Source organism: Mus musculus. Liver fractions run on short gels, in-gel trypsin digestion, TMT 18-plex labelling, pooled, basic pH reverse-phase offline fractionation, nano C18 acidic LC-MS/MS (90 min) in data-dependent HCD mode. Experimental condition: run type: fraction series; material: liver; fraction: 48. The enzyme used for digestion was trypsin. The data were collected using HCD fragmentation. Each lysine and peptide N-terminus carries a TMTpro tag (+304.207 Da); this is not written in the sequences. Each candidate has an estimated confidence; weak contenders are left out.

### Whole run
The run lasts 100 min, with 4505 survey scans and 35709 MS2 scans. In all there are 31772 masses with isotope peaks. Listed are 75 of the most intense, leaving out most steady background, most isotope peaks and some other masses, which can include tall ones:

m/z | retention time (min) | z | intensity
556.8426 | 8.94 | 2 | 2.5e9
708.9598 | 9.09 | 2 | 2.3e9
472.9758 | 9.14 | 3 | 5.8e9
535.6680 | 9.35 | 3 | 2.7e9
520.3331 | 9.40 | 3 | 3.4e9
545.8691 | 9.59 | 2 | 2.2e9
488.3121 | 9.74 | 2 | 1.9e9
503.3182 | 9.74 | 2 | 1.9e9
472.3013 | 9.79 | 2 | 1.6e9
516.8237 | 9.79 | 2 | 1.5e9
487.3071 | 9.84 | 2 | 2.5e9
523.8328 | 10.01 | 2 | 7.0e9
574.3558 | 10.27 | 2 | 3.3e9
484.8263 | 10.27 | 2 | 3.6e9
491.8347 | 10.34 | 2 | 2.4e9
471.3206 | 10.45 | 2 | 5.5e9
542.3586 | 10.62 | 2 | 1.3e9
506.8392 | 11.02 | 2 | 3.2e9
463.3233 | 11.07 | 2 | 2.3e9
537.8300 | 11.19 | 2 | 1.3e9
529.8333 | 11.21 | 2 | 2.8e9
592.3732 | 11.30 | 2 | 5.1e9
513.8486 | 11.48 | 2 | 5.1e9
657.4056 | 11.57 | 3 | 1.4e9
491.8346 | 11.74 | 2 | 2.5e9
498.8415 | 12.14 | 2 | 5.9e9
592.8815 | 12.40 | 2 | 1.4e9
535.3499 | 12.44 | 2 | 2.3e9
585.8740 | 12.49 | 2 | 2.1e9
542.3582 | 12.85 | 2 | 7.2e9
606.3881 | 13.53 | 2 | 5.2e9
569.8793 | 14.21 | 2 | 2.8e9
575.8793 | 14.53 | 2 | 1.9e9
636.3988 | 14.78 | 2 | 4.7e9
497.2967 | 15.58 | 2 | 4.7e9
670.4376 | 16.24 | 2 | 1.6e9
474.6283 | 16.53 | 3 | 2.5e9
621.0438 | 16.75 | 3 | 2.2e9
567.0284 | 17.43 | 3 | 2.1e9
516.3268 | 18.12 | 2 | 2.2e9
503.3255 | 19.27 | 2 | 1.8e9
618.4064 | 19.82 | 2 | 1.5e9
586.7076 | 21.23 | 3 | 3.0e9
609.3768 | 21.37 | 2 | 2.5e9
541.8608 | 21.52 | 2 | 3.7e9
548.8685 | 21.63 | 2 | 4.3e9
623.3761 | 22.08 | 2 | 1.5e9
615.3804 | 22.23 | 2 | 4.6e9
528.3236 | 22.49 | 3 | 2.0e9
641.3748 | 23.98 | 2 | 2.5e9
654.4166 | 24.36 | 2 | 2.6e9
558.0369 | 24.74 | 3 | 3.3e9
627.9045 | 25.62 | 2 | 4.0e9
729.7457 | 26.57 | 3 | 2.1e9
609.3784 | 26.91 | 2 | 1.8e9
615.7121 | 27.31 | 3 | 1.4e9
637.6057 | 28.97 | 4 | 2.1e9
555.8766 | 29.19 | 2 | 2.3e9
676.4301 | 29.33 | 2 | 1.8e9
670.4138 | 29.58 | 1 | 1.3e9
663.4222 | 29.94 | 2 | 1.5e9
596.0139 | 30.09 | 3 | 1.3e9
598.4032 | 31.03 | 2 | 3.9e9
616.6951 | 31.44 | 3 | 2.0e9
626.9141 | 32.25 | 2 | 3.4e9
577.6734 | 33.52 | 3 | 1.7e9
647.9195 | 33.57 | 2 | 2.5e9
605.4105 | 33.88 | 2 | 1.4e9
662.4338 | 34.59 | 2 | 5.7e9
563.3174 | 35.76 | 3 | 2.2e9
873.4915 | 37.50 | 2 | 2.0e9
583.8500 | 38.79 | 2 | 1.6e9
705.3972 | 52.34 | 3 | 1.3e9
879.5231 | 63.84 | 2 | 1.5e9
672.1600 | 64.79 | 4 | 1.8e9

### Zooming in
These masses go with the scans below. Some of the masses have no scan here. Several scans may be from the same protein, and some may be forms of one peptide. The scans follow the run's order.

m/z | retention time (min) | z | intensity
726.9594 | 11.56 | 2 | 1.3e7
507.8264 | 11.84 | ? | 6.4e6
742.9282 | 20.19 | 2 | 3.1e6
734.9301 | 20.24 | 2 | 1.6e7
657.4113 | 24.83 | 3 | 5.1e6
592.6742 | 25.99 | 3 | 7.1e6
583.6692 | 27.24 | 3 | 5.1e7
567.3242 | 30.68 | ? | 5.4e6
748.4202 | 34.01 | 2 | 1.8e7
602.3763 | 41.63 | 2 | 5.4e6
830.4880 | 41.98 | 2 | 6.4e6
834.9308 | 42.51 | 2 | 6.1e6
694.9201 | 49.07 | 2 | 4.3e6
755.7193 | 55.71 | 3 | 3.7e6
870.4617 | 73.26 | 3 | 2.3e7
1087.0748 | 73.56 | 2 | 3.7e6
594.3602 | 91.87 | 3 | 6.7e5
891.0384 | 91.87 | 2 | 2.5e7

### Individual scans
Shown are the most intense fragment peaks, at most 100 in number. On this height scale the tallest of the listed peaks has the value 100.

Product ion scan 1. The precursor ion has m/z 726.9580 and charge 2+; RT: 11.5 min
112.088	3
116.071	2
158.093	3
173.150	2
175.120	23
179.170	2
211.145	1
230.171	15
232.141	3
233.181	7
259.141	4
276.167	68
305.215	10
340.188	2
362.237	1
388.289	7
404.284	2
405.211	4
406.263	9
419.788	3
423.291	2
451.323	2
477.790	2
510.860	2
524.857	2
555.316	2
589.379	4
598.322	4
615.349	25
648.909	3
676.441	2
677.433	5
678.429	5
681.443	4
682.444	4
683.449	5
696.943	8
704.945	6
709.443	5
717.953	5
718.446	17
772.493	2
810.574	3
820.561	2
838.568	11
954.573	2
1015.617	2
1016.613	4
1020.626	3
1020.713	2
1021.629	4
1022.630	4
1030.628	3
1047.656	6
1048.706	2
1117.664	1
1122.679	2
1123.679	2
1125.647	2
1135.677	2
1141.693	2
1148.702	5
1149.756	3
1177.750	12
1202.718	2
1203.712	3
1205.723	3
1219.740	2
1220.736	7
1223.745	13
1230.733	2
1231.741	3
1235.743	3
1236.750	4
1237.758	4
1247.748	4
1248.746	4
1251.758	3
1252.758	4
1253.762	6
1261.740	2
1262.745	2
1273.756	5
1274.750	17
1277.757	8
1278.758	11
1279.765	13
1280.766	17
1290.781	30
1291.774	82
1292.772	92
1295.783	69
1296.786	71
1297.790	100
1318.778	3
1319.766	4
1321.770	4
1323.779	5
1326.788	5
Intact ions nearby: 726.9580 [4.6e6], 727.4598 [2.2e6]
Sequences that fit:
  TKPLETR	near certain
From: 3-ketodihydrosphingosine reductase (Kdsr, Q6GV12)
Marked peaks:
112.09 imm(R-NH3)
158.09 y1-NH3
175.12 y1
259.14 y2-NH3
276.17 y2
305.22 cleaved tag
340.19 int. PLE
405.21 y3
406.26 b1
524.86 b4++
589.38 b5++
598.32 y5-NH3
615.35 y5
717.95 parent-H2O++
718.45 parent-NH3++
772.49 int. KPLE
810.57 a2
820.56 b2-H2O
838.57 b2
1020.71 a4
1030.63 y6-NH3
1047.66 y6
1048.71 b4
1149.76 a5
1177.75 b5

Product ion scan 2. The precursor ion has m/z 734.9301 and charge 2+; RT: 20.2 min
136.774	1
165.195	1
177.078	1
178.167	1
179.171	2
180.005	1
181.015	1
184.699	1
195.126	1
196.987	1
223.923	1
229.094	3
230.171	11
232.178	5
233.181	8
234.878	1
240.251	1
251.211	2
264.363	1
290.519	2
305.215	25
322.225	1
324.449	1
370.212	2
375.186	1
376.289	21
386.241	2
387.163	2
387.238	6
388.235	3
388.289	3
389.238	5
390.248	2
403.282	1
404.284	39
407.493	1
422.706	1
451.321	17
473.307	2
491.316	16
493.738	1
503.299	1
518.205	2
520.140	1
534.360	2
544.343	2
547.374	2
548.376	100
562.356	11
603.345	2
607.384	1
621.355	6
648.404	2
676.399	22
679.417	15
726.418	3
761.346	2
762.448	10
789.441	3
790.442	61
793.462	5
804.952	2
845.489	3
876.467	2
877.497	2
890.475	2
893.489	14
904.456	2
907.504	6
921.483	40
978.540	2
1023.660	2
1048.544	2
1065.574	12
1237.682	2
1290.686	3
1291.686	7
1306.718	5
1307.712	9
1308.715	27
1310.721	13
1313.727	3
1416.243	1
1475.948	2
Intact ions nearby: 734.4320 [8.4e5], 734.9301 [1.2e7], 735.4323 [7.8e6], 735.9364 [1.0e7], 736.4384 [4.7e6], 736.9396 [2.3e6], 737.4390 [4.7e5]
Sequences that fit:
  VSANNMPK	near certain
From: Isoform Glt-1A of Excitatory amino acid transporter 2 (Slc1a2, P43006-2) (or a close relative)
Marked peaks:
229.09 int. NN
305.22 cleaved tag
376.29 a1
387.16 int. SANN
404.28 b1
451.32 y1
473.31 b2-H2O
491.32 b2
534.36 a3
544.34 b3-H2O
548.38 y2
562.36 b3
648.40 a4
676.40 b4
679.42 y3
726.42 parent-NH3++
762.45 a5
790.44 b5
793.46 y4
890.48 y5-NH3
893.49 a6
904.46 b6-NH3
907.50 y5
921.48 b6
978.54 y6
1048.54 y7-NH3
1065.57 y7

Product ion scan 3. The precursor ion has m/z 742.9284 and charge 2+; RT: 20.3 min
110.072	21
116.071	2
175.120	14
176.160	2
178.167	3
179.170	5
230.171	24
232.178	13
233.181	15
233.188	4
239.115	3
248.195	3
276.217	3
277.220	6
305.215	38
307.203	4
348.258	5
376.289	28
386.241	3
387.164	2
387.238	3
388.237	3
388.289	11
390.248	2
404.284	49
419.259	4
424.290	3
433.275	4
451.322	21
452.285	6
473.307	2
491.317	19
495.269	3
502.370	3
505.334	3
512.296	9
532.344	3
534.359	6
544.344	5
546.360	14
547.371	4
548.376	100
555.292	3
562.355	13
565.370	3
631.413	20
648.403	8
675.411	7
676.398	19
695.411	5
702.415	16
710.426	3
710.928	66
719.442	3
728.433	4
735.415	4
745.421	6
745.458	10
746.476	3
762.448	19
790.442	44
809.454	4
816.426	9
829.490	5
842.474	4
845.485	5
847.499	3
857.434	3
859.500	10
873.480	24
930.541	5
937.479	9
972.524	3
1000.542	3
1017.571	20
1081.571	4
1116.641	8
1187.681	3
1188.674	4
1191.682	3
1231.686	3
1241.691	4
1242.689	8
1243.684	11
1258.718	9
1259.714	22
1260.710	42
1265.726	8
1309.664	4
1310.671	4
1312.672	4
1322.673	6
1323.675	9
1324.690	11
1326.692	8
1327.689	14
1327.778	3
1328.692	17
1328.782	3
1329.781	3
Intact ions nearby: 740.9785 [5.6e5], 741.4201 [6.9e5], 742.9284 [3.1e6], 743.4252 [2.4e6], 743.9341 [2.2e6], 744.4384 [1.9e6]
Compared with scan 2, the neutral mass is about 16.00 Da heavier. Shared peaks include that scan's b1, b2, b3, b4, b5, y1 and y2. Moved by the same mass: that scan's b6 to 937.48, y3 to 695.41, y4 to 809.45, y7 to 1081.57.
Sequences that fit:
  VSANNM[+15.9949]PK	near certain
From: Isoform Glt-1A of Excitatory amino acid transporter 2 (Slc1a2, P43006-2) (or a close relative)
Marked peaks:
305.22 cleaved tag
376.29 a1
387.16 int. SANN
404.28 b1
451.32 y1
473.31 b2-H2O
491.32 b2
534.36 a3
544.34 b3-H2O
548.38 y2
562.36 b3
631.41 y3-CH4SO
648.40 a4
676.40 b4
695.41 y3
710.93 parent-CH4SO++
745.46 y4-CH4SO
762.45 a5
790.44 b5
809.45 y4
859.50 y5-CH4SO
873.48 b6-CH4SO
930.54 y6-CH4SO
937.48 b6
1017.57 y7-CH4SO
1081.57 y7

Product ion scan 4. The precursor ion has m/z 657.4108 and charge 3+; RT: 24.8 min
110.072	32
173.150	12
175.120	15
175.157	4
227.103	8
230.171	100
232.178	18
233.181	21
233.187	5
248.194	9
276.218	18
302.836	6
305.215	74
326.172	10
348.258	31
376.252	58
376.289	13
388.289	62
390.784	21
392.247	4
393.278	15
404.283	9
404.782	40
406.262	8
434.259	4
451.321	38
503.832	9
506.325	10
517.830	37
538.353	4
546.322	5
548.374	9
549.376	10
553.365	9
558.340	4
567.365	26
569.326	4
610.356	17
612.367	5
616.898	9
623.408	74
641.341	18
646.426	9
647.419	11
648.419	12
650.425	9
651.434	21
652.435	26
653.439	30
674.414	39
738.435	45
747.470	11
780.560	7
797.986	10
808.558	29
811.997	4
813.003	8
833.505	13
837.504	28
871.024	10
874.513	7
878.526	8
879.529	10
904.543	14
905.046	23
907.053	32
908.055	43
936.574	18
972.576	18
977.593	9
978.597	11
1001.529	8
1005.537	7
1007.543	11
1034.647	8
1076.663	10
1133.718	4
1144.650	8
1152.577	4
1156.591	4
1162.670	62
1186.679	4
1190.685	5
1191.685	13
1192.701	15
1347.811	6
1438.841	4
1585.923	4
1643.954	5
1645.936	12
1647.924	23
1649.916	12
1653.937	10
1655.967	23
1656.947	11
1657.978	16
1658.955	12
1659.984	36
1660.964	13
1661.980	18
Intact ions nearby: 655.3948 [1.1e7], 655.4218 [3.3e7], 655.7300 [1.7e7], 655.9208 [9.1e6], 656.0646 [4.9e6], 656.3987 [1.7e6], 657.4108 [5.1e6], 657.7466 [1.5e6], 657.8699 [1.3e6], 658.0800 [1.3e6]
Sequences that fit:
  AKPEVVDKTA	near certain
From: 3-ketodihydrosphingosine reductase (Kdsr, Q6GV12)
Marked peaks:
305.22 cleaved tag
326.17 int. PEV
348.26 a1
376.25 b1
404.78 b2++
517.83 b4++
567.37 b5++
616.90 b6++
623.41 y3
674.41 b7++
738.44 y4
780.56 a2
797.99 y9++
808.56 b2
837.50 y5
936.57 y6
972.58 int. PEVVDK
1034.65 b4
1133.72 b5
1144.65 y8-H2O
1162.67 y8
1347.81 b7

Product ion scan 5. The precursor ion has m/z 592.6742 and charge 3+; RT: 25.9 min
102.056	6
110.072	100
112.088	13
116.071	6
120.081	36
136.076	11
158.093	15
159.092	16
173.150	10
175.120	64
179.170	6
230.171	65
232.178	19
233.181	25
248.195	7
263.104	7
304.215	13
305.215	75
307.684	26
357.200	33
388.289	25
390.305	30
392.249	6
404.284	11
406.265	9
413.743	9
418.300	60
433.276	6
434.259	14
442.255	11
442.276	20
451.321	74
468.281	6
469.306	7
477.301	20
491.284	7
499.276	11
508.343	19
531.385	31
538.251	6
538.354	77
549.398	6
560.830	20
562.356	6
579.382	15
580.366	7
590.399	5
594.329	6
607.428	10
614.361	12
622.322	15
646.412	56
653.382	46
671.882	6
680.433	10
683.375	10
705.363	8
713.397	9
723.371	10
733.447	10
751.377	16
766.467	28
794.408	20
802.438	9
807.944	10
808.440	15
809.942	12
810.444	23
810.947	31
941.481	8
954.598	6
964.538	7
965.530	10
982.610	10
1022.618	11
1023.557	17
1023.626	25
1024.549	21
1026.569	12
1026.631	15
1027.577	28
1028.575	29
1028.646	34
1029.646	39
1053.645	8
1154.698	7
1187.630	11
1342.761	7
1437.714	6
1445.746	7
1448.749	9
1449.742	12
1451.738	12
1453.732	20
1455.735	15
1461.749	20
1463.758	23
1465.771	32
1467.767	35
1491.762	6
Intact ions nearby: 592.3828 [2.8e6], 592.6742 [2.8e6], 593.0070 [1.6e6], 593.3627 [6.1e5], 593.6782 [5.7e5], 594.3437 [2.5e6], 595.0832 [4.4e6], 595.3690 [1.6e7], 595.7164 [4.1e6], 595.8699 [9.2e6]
Sequences that fit:
  EGMTAFVEKR	very likely
From: Enoyl-CoA hydratase, mitochondrial (Echs1, Q8BH95)
Marked peaks:
102.06 imm(E)
112.09 imm(R-NH3)
120.08 imm(F)
158.09 y1-NH3
175.12 y1
304.22 y2++
305.22 cleaved tag
406.27 a1
434.26 b1
491.28 b2
590.40 y2-NH3
594.33 a3
607.43 y2
622.32 b3
671.88 y9++
705.36 b4-H2O
723.37 b4
794.41 b5
941.48 b6
982.61 y5
1053.65 y6
1154.70 y7
1342.76 y9

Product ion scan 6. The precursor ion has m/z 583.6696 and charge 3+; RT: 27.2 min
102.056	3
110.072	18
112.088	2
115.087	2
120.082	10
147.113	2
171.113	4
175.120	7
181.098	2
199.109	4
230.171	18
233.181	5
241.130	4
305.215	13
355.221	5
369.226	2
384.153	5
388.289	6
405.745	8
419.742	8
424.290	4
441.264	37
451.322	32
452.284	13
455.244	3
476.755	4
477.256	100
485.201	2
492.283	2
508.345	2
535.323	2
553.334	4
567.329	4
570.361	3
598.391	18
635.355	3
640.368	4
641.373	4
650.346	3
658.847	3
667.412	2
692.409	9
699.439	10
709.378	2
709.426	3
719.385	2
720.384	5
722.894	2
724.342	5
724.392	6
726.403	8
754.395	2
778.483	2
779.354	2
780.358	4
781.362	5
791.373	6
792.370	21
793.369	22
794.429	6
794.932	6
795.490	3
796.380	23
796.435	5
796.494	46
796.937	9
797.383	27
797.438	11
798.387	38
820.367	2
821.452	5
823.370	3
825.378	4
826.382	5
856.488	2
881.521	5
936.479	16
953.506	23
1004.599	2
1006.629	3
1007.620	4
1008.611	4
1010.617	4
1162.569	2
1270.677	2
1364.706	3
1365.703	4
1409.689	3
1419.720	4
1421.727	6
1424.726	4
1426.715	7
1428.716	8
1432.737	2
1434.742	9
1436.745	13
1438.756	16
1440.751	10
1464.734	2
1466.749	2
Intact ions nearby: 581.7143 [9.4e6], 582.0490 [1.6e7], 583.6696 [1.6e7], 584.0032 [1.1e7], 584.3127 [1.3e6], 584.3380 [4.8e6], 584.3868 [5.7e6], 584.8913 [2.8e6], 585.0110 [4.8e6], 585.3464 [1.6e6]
Sequences that fit:
  FTREDPTFK	near certain
From: Elongation factor G, mitochondrial (Gfm1, Q8K0D5)
Marked peaks:
102.06 imm(E)
112.09 imm(R-NH3)
120.08 imm(F)
305.22 cleaved tag
355.22 b3++
419.74 b4++
424.29 a1
451.32 y1
452.28 b1
477.26 b5++
535.32 b2-H2O
553.33 b2
598.39 y2
692.41 b3-NH3
699.44 y3
778.48 y4-H2O
796.49 y4
821.45 b4-NH3
936.48 b5-NH3
953.51 b5

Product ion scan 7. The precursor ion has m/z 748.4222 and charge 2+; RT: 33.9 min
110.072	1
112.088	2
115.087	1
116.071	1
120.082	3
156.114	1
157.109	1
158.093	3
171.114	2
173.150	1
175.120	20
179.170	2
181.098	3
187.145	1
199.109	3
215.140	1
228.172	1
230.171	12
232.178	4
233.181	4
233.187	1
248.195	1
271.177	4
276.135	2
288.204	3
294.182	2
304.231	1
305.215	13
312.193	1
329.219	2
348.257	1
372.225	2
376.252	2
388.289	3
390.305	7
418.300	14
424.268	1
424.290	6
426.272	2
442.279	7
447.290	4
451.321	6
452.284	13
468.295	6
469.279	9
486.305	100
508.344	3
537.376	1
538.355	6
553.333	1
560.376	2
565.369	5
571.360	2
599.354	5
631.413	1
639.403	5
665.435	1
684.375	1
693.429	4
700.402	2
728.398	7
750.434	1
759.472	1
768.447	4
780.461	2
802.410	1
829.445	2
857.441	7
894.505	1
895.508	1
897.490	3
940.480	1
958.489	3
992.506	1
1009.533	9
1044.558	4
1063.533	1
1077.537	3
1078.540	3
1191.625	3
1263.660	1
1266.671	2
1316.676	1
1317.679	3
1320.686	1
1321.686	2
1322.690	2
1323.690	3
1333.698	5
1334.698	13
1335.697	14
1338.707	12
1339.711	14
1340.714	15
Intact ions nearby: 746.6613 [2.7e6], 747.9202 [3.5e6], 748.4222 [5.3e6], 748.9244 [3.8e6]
Sequences that fit:
  FFEETSK	very likely
From: Protein Shroom2 (Shroom2, A2ALU4)
Marked peaks:
120.08 imm(F)
305.22 cleaved tag
424.29 a1
451.32 y1
452.28 b1
538.36 y2
571.36 a2
599.35 b2
639.40 y3
700.40 a3
728.40 b3
750.43 y4-H2O
768.45 y4
829.45 a4
857.44 b4
897.49 y5
940.48 b5-H2O
958.49 b5
1044.56 y6
Further peaks fit a co-eluting peptide: LFQSNDPTLR/2 at m/z 747.92, with y1 175.12, y2 288.20, y4 486.31, b2 565.37, b3 693.43, b4 780.46, y7 802.41, b5 894.51, b6 1009.53, y9 1077.54

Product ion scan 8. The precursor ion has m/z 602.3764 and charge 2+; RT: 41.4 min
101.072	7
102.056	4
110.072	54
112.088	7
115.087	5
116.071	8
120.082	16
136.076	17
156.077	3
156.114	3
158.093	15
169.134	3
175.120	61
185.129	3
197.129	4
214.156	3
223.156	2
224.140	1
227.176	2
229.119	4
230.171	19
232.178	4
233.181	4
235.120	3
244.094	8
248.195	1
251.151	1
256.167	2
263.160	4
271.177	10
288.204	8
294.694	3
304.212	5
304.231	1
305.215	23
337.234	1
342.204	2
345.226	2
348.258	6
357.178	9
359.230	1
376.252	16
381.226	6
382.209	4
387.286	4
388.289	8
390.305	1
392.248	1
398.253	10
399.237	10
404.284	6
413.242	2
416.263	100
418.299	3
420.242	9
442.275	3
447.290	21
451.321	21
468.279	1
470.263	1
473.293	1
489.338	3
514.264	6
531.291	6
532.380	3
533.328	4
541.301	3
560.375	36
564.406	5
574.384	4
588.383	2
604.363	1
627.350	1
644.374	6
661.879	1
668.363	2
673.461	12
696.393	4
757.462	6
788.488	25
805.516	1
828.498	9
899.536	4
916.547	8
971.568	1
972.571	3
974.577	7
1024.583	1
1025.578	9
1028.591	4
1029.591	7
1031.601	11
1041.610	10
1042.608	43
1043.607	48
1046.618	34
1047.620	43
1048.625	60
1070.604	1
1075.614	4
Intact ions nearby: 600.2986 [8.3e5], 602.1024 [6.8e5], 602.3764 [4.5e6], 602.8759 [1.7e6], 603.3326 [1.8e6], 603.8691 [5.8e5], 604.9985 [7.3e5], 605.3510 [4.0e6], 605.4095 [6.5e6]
Sequences that fit:
  AALLDQIR	near certain
From: Actin nucleation-promoting factor WASL (Wasl, Q91YD9)
Marked peaks:
101.07 imm(Q)
112.09 imm(R-NH3)
158.09 y1-NH3
175.12 y1
271.18 y2-NH3
288.20 y2
305.22 cleaved tag
342.20 int. LLD
348.26 a1
357.18 int. LDQ
376.25 b1
398.25 y3-H2O
399.24 y3-NH3
413.24 int. ALLD
416.26 y3
447.29 b2
470.26 int. LLDQ
514.26 y4-NH3
531.29 y4
532.38 a3
560.38 b3
627.35 y5-NH3
644.37 y5
673.46 b4
757.46 y6
788.49 b5
828.50 y7
916.55 b6

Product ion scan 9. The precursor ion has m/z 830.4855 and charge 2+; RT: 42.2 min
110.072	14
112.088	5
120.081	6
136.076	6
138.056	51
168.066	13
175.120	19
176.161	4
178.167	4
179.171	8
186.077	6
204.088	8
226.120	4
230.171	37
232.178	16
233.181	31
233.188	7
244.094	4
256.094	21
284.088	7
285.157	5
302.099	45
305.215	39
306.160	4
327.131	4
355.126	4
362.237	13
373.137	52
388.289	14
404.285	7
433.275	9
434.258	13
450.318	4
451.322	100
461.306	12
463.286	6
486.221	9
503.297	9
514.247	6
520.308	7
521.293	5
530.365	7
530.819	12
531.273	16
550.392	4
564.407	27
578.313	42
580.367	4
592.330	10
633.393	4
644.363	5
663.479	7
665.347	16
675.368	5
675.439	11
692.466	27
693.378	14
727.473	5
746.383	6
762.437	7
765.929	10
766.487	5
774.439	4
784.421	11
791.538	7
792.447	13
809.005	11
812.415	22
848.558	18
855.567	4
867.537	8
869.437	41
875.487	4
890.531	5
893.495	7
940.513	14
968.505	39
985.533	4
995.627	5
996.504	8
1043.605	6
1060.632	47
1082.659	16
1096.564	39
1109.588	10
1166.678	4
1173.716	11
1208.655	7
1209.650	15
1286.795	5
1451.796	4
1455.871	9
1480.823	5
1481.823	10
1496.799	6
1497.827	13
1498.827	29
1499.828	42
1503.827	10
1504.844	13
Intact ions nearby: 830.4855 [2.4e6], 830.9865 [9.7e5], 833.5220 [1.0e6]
Sequences that fit:
  GTDSFGVQIK	near certain
From: Cingulin (Cgn, P59242)
Marked peaks:
120.08 imm(F)
285.16 int. GVQ
305.22 cleaved tag
362.24 b1
451.32 y1
463.29 b2
564.41 y2
578.31 b3
665.35 b4
675.44 y3-NH3
692.47 y3
784.42 a5
791.54 y4
812.42 b5
848.56 y5
869.44 b6
940.51 a7
968.51 b7
995.63 y6
1082.66 y7
1096.56 b8
1209.65 b9

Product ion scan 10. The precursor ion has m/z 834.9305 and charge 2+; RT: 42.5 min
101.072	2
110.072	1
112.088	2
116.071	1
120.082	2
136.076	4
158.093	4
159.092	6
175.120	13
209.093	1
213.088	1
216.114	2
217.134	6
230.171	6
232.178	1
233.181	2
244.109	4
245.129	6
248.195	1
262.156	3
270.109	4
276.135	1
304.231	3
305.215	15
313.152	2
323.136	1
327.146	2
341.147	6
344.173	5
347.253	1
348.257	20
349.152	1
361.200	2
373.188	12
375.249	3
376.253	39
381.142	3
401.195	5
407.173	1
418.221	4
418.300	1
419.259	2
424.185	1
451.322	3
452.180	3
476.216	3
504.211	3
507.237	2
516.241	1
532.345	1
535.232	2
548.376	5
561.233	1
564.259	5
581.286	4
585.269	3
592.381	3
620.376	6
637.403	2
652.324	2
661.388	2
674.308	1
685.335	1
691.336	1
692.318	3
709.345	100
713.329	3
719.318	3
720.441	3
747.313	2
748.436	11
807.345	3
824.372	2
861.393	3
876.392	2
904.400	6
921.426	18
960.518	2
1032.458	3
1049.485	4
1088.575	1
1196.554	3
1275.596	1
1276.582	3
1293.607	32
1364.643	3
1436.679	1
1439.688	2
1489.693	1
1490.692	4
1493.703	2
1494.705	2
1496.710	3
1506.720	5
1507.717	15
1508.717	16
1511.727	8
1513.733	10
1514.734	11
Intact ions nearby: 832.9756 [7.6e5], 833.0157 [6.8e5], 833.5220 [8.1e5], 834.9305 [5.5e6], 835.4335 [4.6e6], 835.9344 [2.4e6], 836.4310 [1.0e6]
Sequences that fit:
  APFQPDGAYGWR	near certain
From: Tripartite motif-containing protein 14 (Trim14, Q8BVW3)
Marked peaks:
101.07 imm(Q)
112.09 imm(R-NH3)
120.08 imm(F)
136.08 imm(Y)
158.09 y1-NH3
159.09 imm(W)
175.12 y1
213.09 int. PD
216.11 int. GW-CO
217.13 int. PF-CO
244.11 int. GW
245.13 int. PF
270.11 int. PDG
276.14 int. FQ
305.22 cleaved tag
341.15 int. QPD
344.17 y2-NH3
348.26 a1
349.15 int. GAYG
361.20 y2
373.19 int. PFQ
376.25 b1
401.20 y3-NH3
407.17 int. YGW
418.22 y3
504.21 int. PDGAY
516.24 y9-H2O++
561.23 int. PDGAYG
564.26 y4-NH3
581.29 y4
585.27 int. PFQPD
592.38 a3
620.38 b3
652.32 y5
692.32 y6-NH3
709.35 y6
720.44 a4
748.44 b4
807.35 y7-NH3
824.37 y7
904.40 y8-NH3
921.43 y8
960.52 b6
1032.46 y9-NH3
1049.49 y9
1088.58 b8
1196.55 y10
1275.60 y11-H2O
1276.58 y11-NH3
1293.61 y11

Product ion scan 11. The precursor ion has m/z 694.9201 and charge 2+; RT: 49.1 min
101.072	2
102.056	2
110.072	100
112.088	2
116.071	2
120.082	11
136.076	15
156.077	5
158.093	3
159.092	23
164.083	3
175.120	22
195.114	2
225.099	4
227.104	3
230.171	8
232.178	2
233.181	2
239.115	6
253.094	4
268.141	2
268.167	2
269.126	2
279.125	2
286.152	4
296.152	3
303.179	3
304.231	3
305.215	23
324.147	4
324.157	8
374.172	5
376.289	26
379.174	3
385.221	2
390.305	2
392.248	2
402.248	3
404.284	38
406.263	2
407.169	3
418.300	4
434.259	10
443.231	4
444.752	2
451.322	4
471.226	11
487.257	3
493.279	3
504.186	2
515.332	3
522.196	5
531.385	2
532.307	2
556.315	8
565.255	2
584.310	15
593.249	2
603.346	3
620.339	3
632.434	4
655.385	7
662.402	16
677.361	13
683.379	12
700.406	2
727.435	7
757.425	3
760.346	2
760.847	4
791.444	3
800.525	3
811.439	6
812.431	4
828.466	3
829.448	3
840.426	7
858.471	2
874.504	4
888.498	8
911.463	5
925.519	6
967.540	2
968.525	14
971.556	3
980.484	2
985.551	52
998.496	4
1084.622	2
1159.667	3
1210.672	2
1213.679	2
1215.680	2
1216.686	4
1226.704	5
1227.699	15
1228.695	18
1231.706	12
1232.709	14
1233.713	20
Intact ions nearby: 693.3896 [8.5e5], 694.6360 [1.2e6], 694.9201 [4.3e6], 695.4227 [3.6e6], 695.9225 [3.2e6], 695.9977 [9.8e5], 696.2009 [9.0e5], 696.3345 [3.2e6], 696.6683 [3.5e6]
Sequences that fit:
  VPPEFLVQR	near certain
From: Mannosyl-oligosaccharide glucosidase (Mogs, Q80UM7)
Marked peaks:
101.07 imm(Q)
102.06 imm(E)
112.09 imm(R-NH3)
120.08 imm(F)
158.09 y1-NH3
175.12 y1
286.15 y2-NH3
303.18 y2
305.22 cleaved tag
324.16 int. PPE
374.17 int. PEF
376.29 a1
385.22 y3-NH3
402.25 y3
404.28 b1
444.75 y7++
471.23 int. PPEF
487.26 int. PEFL
493.28 y8++
515.33 y4
584.31 int. PPEFL
662.40 y5
683.38 int. PPEFLV
727.44 b4
791.44 y6
874.50 b5
888.50 y7
967.54 y8-H2O
968.53 y8-NH3
985.55 y8

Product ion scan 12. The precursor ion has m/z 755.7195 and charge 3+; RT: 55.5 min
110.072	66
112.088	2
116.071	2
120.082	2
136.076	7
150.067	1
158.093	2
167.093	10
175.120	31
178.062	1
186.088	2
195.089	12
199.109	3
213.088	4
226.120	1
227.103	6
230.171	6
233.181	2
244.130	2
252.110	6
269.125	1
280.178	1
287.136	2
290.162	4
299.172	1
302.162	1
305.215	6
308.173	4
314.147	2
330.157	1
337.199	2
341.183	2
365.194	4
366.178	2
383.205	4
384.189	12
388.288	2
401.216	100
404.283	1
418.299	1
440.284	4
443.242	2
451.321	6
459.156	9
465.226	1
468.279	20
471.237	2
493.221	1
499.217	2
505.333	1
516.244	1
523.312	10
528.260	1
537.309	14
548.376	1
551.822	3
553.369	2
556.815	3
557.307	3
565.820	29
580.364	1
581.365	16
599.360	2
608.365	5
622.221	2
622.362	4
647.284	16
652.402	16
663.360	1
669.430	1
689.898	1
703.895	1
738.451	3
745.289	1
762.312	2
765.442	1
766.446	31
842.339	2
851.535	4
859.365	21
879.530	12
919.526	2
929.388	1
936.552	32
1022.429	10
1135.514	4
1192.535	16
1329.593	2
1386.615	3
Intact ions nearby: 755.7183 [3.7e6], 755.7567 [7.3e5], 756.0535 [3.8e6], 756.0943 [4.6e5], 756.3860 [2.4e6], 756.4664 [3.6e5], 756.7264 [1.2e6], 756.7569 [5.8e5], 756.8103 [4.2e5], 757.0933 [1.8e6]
Sequences that fit:
  YIANLGHGLYPDMDPER	near certain
From: Uroporphyrinogen decarboxylase (Urod, P70697)
Marked peaks:
110.07 imm(H)
112.09 imm(R-NH3)
136.08 imm(Y)
158.09 y1-NH3
167.09 int. GH-CO
175.12 y1
186.09 int. AN
195.09 int. GH
199.11 int. PE-CO
213.09 int. PD
227.10 int. PE
252.11 int. GHG
287.14 y2-NH3
299.17 int. IAN
305.22 cleaved tag
308.17 int. LGH
365.19 int. LGHG
383.21 y3-H2O
384.19 y3-NH3
401.22 y3
440.28 a1
459.16 int. PDMD
468.28 b1
471.24 int. HGLY
499.22 y4-NH3
516.24 y4
537.31 b7++
553.37 a2
556.82 b8-H2O++
557.31 b8-NH3++
565.82 b8++
581.37 b2
622.36 b9++
647.28 y5
652.40 b3
703.90 b10++
738.45 a4
745.29 y6-NH3
762.31 y6
766.45 b4
842.34 y7-NH3
851.54 a5
859.37 y7
879.53 b5
919.53 b6-NH3
936.55 b6
1022.43 y8
1135.51 y9
1192.54 y10
1329.59 y11
1386.62 y12

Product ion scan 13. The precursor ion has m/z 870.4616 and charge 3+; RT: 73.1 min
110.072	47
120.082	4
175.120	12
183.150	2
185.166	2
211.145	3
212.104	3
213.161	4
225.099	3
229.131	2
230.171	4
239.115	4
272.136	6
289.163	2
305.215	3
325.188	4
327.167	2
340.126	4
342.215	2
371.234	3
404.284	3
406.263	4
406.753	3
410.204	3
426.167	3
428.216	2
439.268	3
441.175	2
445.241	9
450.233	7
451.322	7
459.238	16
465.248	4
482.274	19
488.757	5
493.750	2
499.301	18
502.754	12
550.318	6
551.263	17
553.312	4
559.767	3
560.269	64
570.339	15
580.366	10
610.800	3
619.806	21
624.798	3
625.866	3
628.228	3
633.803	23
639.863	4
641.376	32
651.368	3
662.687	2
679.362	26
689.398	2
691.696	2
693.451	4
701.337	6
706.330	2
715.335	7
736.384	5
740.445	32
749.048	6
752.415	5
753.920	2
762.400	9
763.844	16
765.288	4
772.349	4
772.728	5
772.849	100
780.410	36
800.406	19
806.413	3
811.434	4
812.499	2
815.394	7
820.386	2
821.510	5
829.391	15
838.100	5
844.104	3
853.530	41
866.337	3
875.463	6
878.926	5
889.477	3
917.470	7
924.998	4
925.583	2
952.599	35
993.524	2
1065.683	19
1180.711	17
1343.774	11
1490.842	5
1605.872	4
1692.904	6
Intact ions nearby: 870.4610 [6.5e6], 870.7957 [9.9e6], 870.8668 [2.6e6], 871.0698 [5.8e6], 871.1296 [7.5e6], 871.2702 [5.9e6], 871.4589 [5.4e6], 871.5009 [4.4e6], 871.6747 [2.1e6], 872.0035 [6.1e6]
Sequences that fit:
  TGSETHSDFYDIVLVAAPLNR	near certain
From: Prenylcysteine oxidase 1 (Pcyox1, Q9CQF9)
Marked peaks:
110.07 imm(H)
120.08 imm(F)
175.12 y1
183.15 int. PL-CO
185.17 int. IV-CO
211.15 int. PL
213.16 int. IV
225.10 int. HS
239.12 int. TH
272.14 y2-NH3
289.16 y2
305.22 cleaved tag
325.19 int. PLN
340.13 int. HSD
406.26 b1
426.17 int. DFY
441.18 int. THSD
450.23 b6-H2O++
459.24 b6++
482.27 y4-NH3
493.75 b7-H2O++
499.30 y4
502.75 b7++
550.32 b3
551.26 b8-H2O++
553.31 y5-NH3
560.27 b8++
570.34 y5
624.80 b9-H2O++
633.80 b9++
641.38 y6
651.37 a4
679.36 b4
706.33 b10-H2O++
715.34 b10++
740.45 y7
752.42 a5
762.40 b5-H2O
763.84 b11-H2O++
772.85 b11++
780.41 b5
820.39 b12-H2O++
829.39 b12++
853.53 y8
878.93 b13++
889.48 a6
917.47 b6
952.60 y9
1065.68 y10
1180.71 y11
1343.77 y12
1490.84 y13
1605.87 y14
1692.90 y15

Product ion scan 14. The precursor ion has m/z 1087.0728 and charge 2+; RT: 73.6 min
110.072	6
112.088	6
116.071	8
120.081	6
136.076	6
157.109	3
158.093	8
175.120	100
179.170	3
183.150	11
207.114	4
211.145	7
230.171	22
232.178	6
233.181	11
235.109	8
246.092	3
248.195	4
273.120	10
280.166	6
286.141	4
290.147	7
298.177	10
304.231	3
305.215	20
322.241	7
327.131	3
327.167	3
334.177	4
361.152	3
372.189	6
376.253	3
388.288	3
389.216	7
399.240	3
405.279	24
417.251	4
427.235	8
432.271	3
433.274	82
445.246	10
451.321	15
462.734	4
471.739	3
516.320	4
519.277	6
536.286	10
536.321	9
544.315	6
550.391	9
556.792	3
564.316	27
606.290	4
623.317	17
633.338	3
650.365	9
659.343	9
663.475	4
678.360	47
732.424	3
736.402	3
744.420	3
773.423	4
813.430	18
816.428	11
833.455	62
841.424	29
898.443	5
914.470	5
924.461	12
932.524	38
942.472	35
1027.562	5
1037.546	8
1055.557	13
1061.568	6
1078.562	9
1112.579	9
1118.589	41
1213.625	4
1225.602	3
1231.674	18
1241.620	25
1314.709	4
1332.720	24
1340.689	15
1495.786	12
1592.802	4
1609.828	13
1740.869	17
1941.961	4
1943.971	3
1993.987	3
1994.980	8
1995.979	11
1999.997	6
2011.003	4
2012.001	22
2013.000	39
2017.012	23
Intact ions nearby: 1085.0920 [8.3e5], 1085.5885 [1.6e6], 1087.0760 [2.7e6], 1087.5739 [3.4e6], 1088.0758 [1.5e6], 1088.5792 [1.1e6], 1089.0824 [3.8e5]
Sequences that fit:
  QMNYTIGEVPISFVDR	near certain
From: Dolichol-phosphate mannosyltransferase subunit 1 (Dpm1, O70152)
Marked peaks:
112.09 imm(R-NH3)
120.08 imm(F)
136.08 imm(Y)
157.11 y1-H2O
158.09 y1-NH3
175.12 y1
183.15 int. PI-CO
207.11 int. SF-CO
211.15 int. PI
235.11 int. SF
246.09 int. MN
273.12 y2-NH3
280.17 int. PIS-H2O
286.14 int. GEV
290.15 y2
298.18 int. PIS
305.22 cleaved tag
334.18 int. SFV
372.19 y3-NH3
389.22 y3
405.28 a1
433.27 b1
445.25 int. PISF
536.29 y4
536.32 a2
544.32 int. PISFV
564.32 b2
606.29 y5-NH3
623.32 y5
650.37 a3
659.34 int. PISFVD
678.36 b3
736.40 y6
813.43 a4
816.43 y7-NH3
833.46 y7
841.42 b4
924.46 b5-H2O
932.52 y8
942.47 b5
1027.56 a6
1037.55 b6-H2O
1055.56 b6
1061.57 y9
1078.56 parent-NH3++
1112.58 b7
1118.59 y10
1213.63 a8
1231.67 y11
1241.62 b8
1314.71 y12-H2O
1332.72 y12
1340.69 b9
1495.79 y13
1592.80 y14-NH3
1609.83 y14
1740.87 y15

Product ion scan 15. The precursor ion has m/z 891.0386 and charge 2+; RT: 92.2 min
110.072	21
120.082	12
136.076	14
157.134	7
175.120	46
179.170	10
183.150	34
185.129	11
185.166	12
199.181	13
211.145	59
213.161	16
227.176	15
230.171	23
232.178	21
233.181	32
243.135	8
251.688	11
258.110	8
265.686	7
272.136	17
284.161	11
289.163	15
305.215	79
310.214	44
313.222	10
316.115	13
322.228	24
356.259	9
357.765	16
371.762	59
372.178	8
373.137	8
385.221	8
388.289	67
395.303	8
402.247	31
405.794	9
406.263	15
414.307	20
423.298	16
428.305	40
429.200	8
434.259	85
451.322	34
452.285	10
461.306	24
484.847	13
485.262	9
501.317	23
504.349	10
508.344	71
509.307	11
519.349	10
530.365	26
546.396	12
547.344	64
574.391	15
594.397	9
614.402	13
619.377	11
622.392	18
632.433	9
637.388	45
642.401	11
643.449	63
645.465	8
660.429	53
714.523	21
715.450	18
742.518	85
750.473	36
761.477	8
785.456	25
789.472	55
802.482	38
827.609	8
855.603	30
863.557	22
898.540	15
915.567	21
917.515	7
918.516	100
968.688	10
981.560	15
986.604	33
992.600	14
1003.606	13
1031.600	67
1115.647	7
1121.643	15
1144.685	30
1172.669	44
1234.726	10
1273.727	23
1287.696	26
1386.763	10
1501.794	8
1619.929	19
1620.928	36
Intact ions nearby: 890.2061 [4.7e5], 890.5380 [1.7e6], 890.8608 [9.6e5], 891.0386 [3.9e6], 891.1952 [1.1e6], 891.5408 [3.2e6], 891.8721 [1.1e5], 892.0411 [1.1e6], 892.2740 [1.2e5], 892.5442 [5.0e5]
Sequences that fit:
  ELLEELLEGK	near certain
From: Cingulin (Cgn, P59242)
Marked peaks:
305.22 cleaved tag
372.18 int. LEE
406.26 a1
434.26 b1
451.32 y1
485.26 int. LLEE
508.34 y2
519.35 a2
547.34 b2
619.38 y3-H2O
632.43 a3
637.39 y3
660.43 b3
750.47 y4
761.48 a4
789.47 b4
863.56 y5
918.52 b5
992.60 y6
1003.61 a6
1031.60 b6
1121.64 y7
1144.69 b7
1234.73 y8
1273.73 b8

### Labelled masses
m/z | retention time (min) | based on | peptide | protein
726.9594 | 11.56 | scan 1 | TKPLETR | Kdsr
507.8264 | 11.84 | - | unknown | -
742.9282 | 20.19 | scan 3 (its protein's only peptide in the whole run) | VSANNM[+15.9949]PK | Slc1a2 (or a close relative) (rests on one peptide)
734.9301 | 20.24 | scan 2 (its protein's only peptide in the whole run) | VSANNMPK | Slc1a2 (or a close relative) (rests on one peptide)
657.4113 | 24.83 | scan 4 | AKPEVVDKTA | Kdsr
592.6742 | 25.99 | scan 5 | EGMTAFVEKR | Echs1
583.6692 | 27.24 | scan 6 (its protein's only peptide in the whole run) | FTREDPTFK | Gfm1 (rests on one peptide)
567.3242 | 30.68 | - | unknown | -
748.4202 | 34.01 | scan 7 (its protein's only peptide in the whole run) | FFEETSK | Shroom2 (rests on one peptide)
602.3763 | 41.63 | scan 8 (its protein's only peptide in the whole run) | AALLDQIR | Wasl (rests on one peptide)
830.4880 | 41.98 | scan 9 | GTDSFGVQIK | Cgn
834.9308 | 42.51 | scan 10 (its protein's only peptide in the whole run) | APFQPDGAYGWR | Trim14 (rests on one peptide)
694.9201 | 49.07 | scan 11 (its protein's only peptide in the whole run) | VPPEFLVQR | Mogs (rests on one peptide)
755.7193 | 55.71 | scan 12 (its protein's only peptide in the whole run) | YIANLGHGLYPDMDPER | Urod (rests on one peptide)
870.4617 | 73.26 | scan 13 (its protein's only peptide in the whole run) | TGSETHSDFYDIVLVAAPLNR | Pcyox1 (rests on one peptide)
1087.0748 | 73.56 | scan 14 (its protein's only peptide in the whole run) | QMNYTIGEVPISFVDR | Dpm1 (rests on one peptide)
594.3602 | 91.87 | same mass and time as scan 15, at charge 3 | ELLEELLEGK | Cgn
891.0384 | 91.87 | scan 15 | ELLEELLEGK | Cgn

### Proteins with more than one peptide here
- Scans 1 and 4: 2 peptides of 3-ketodihydrosphingosine reductase (Kdsr, Q6GV12). These scans cover residues 230-236 and 323-332 of its 332 residues.
- Scans 9 and 15: 2 peptides of Cingulin (Cgn, P59242). These scans cover residues 68-77 and 462-471 of its 1191 residues.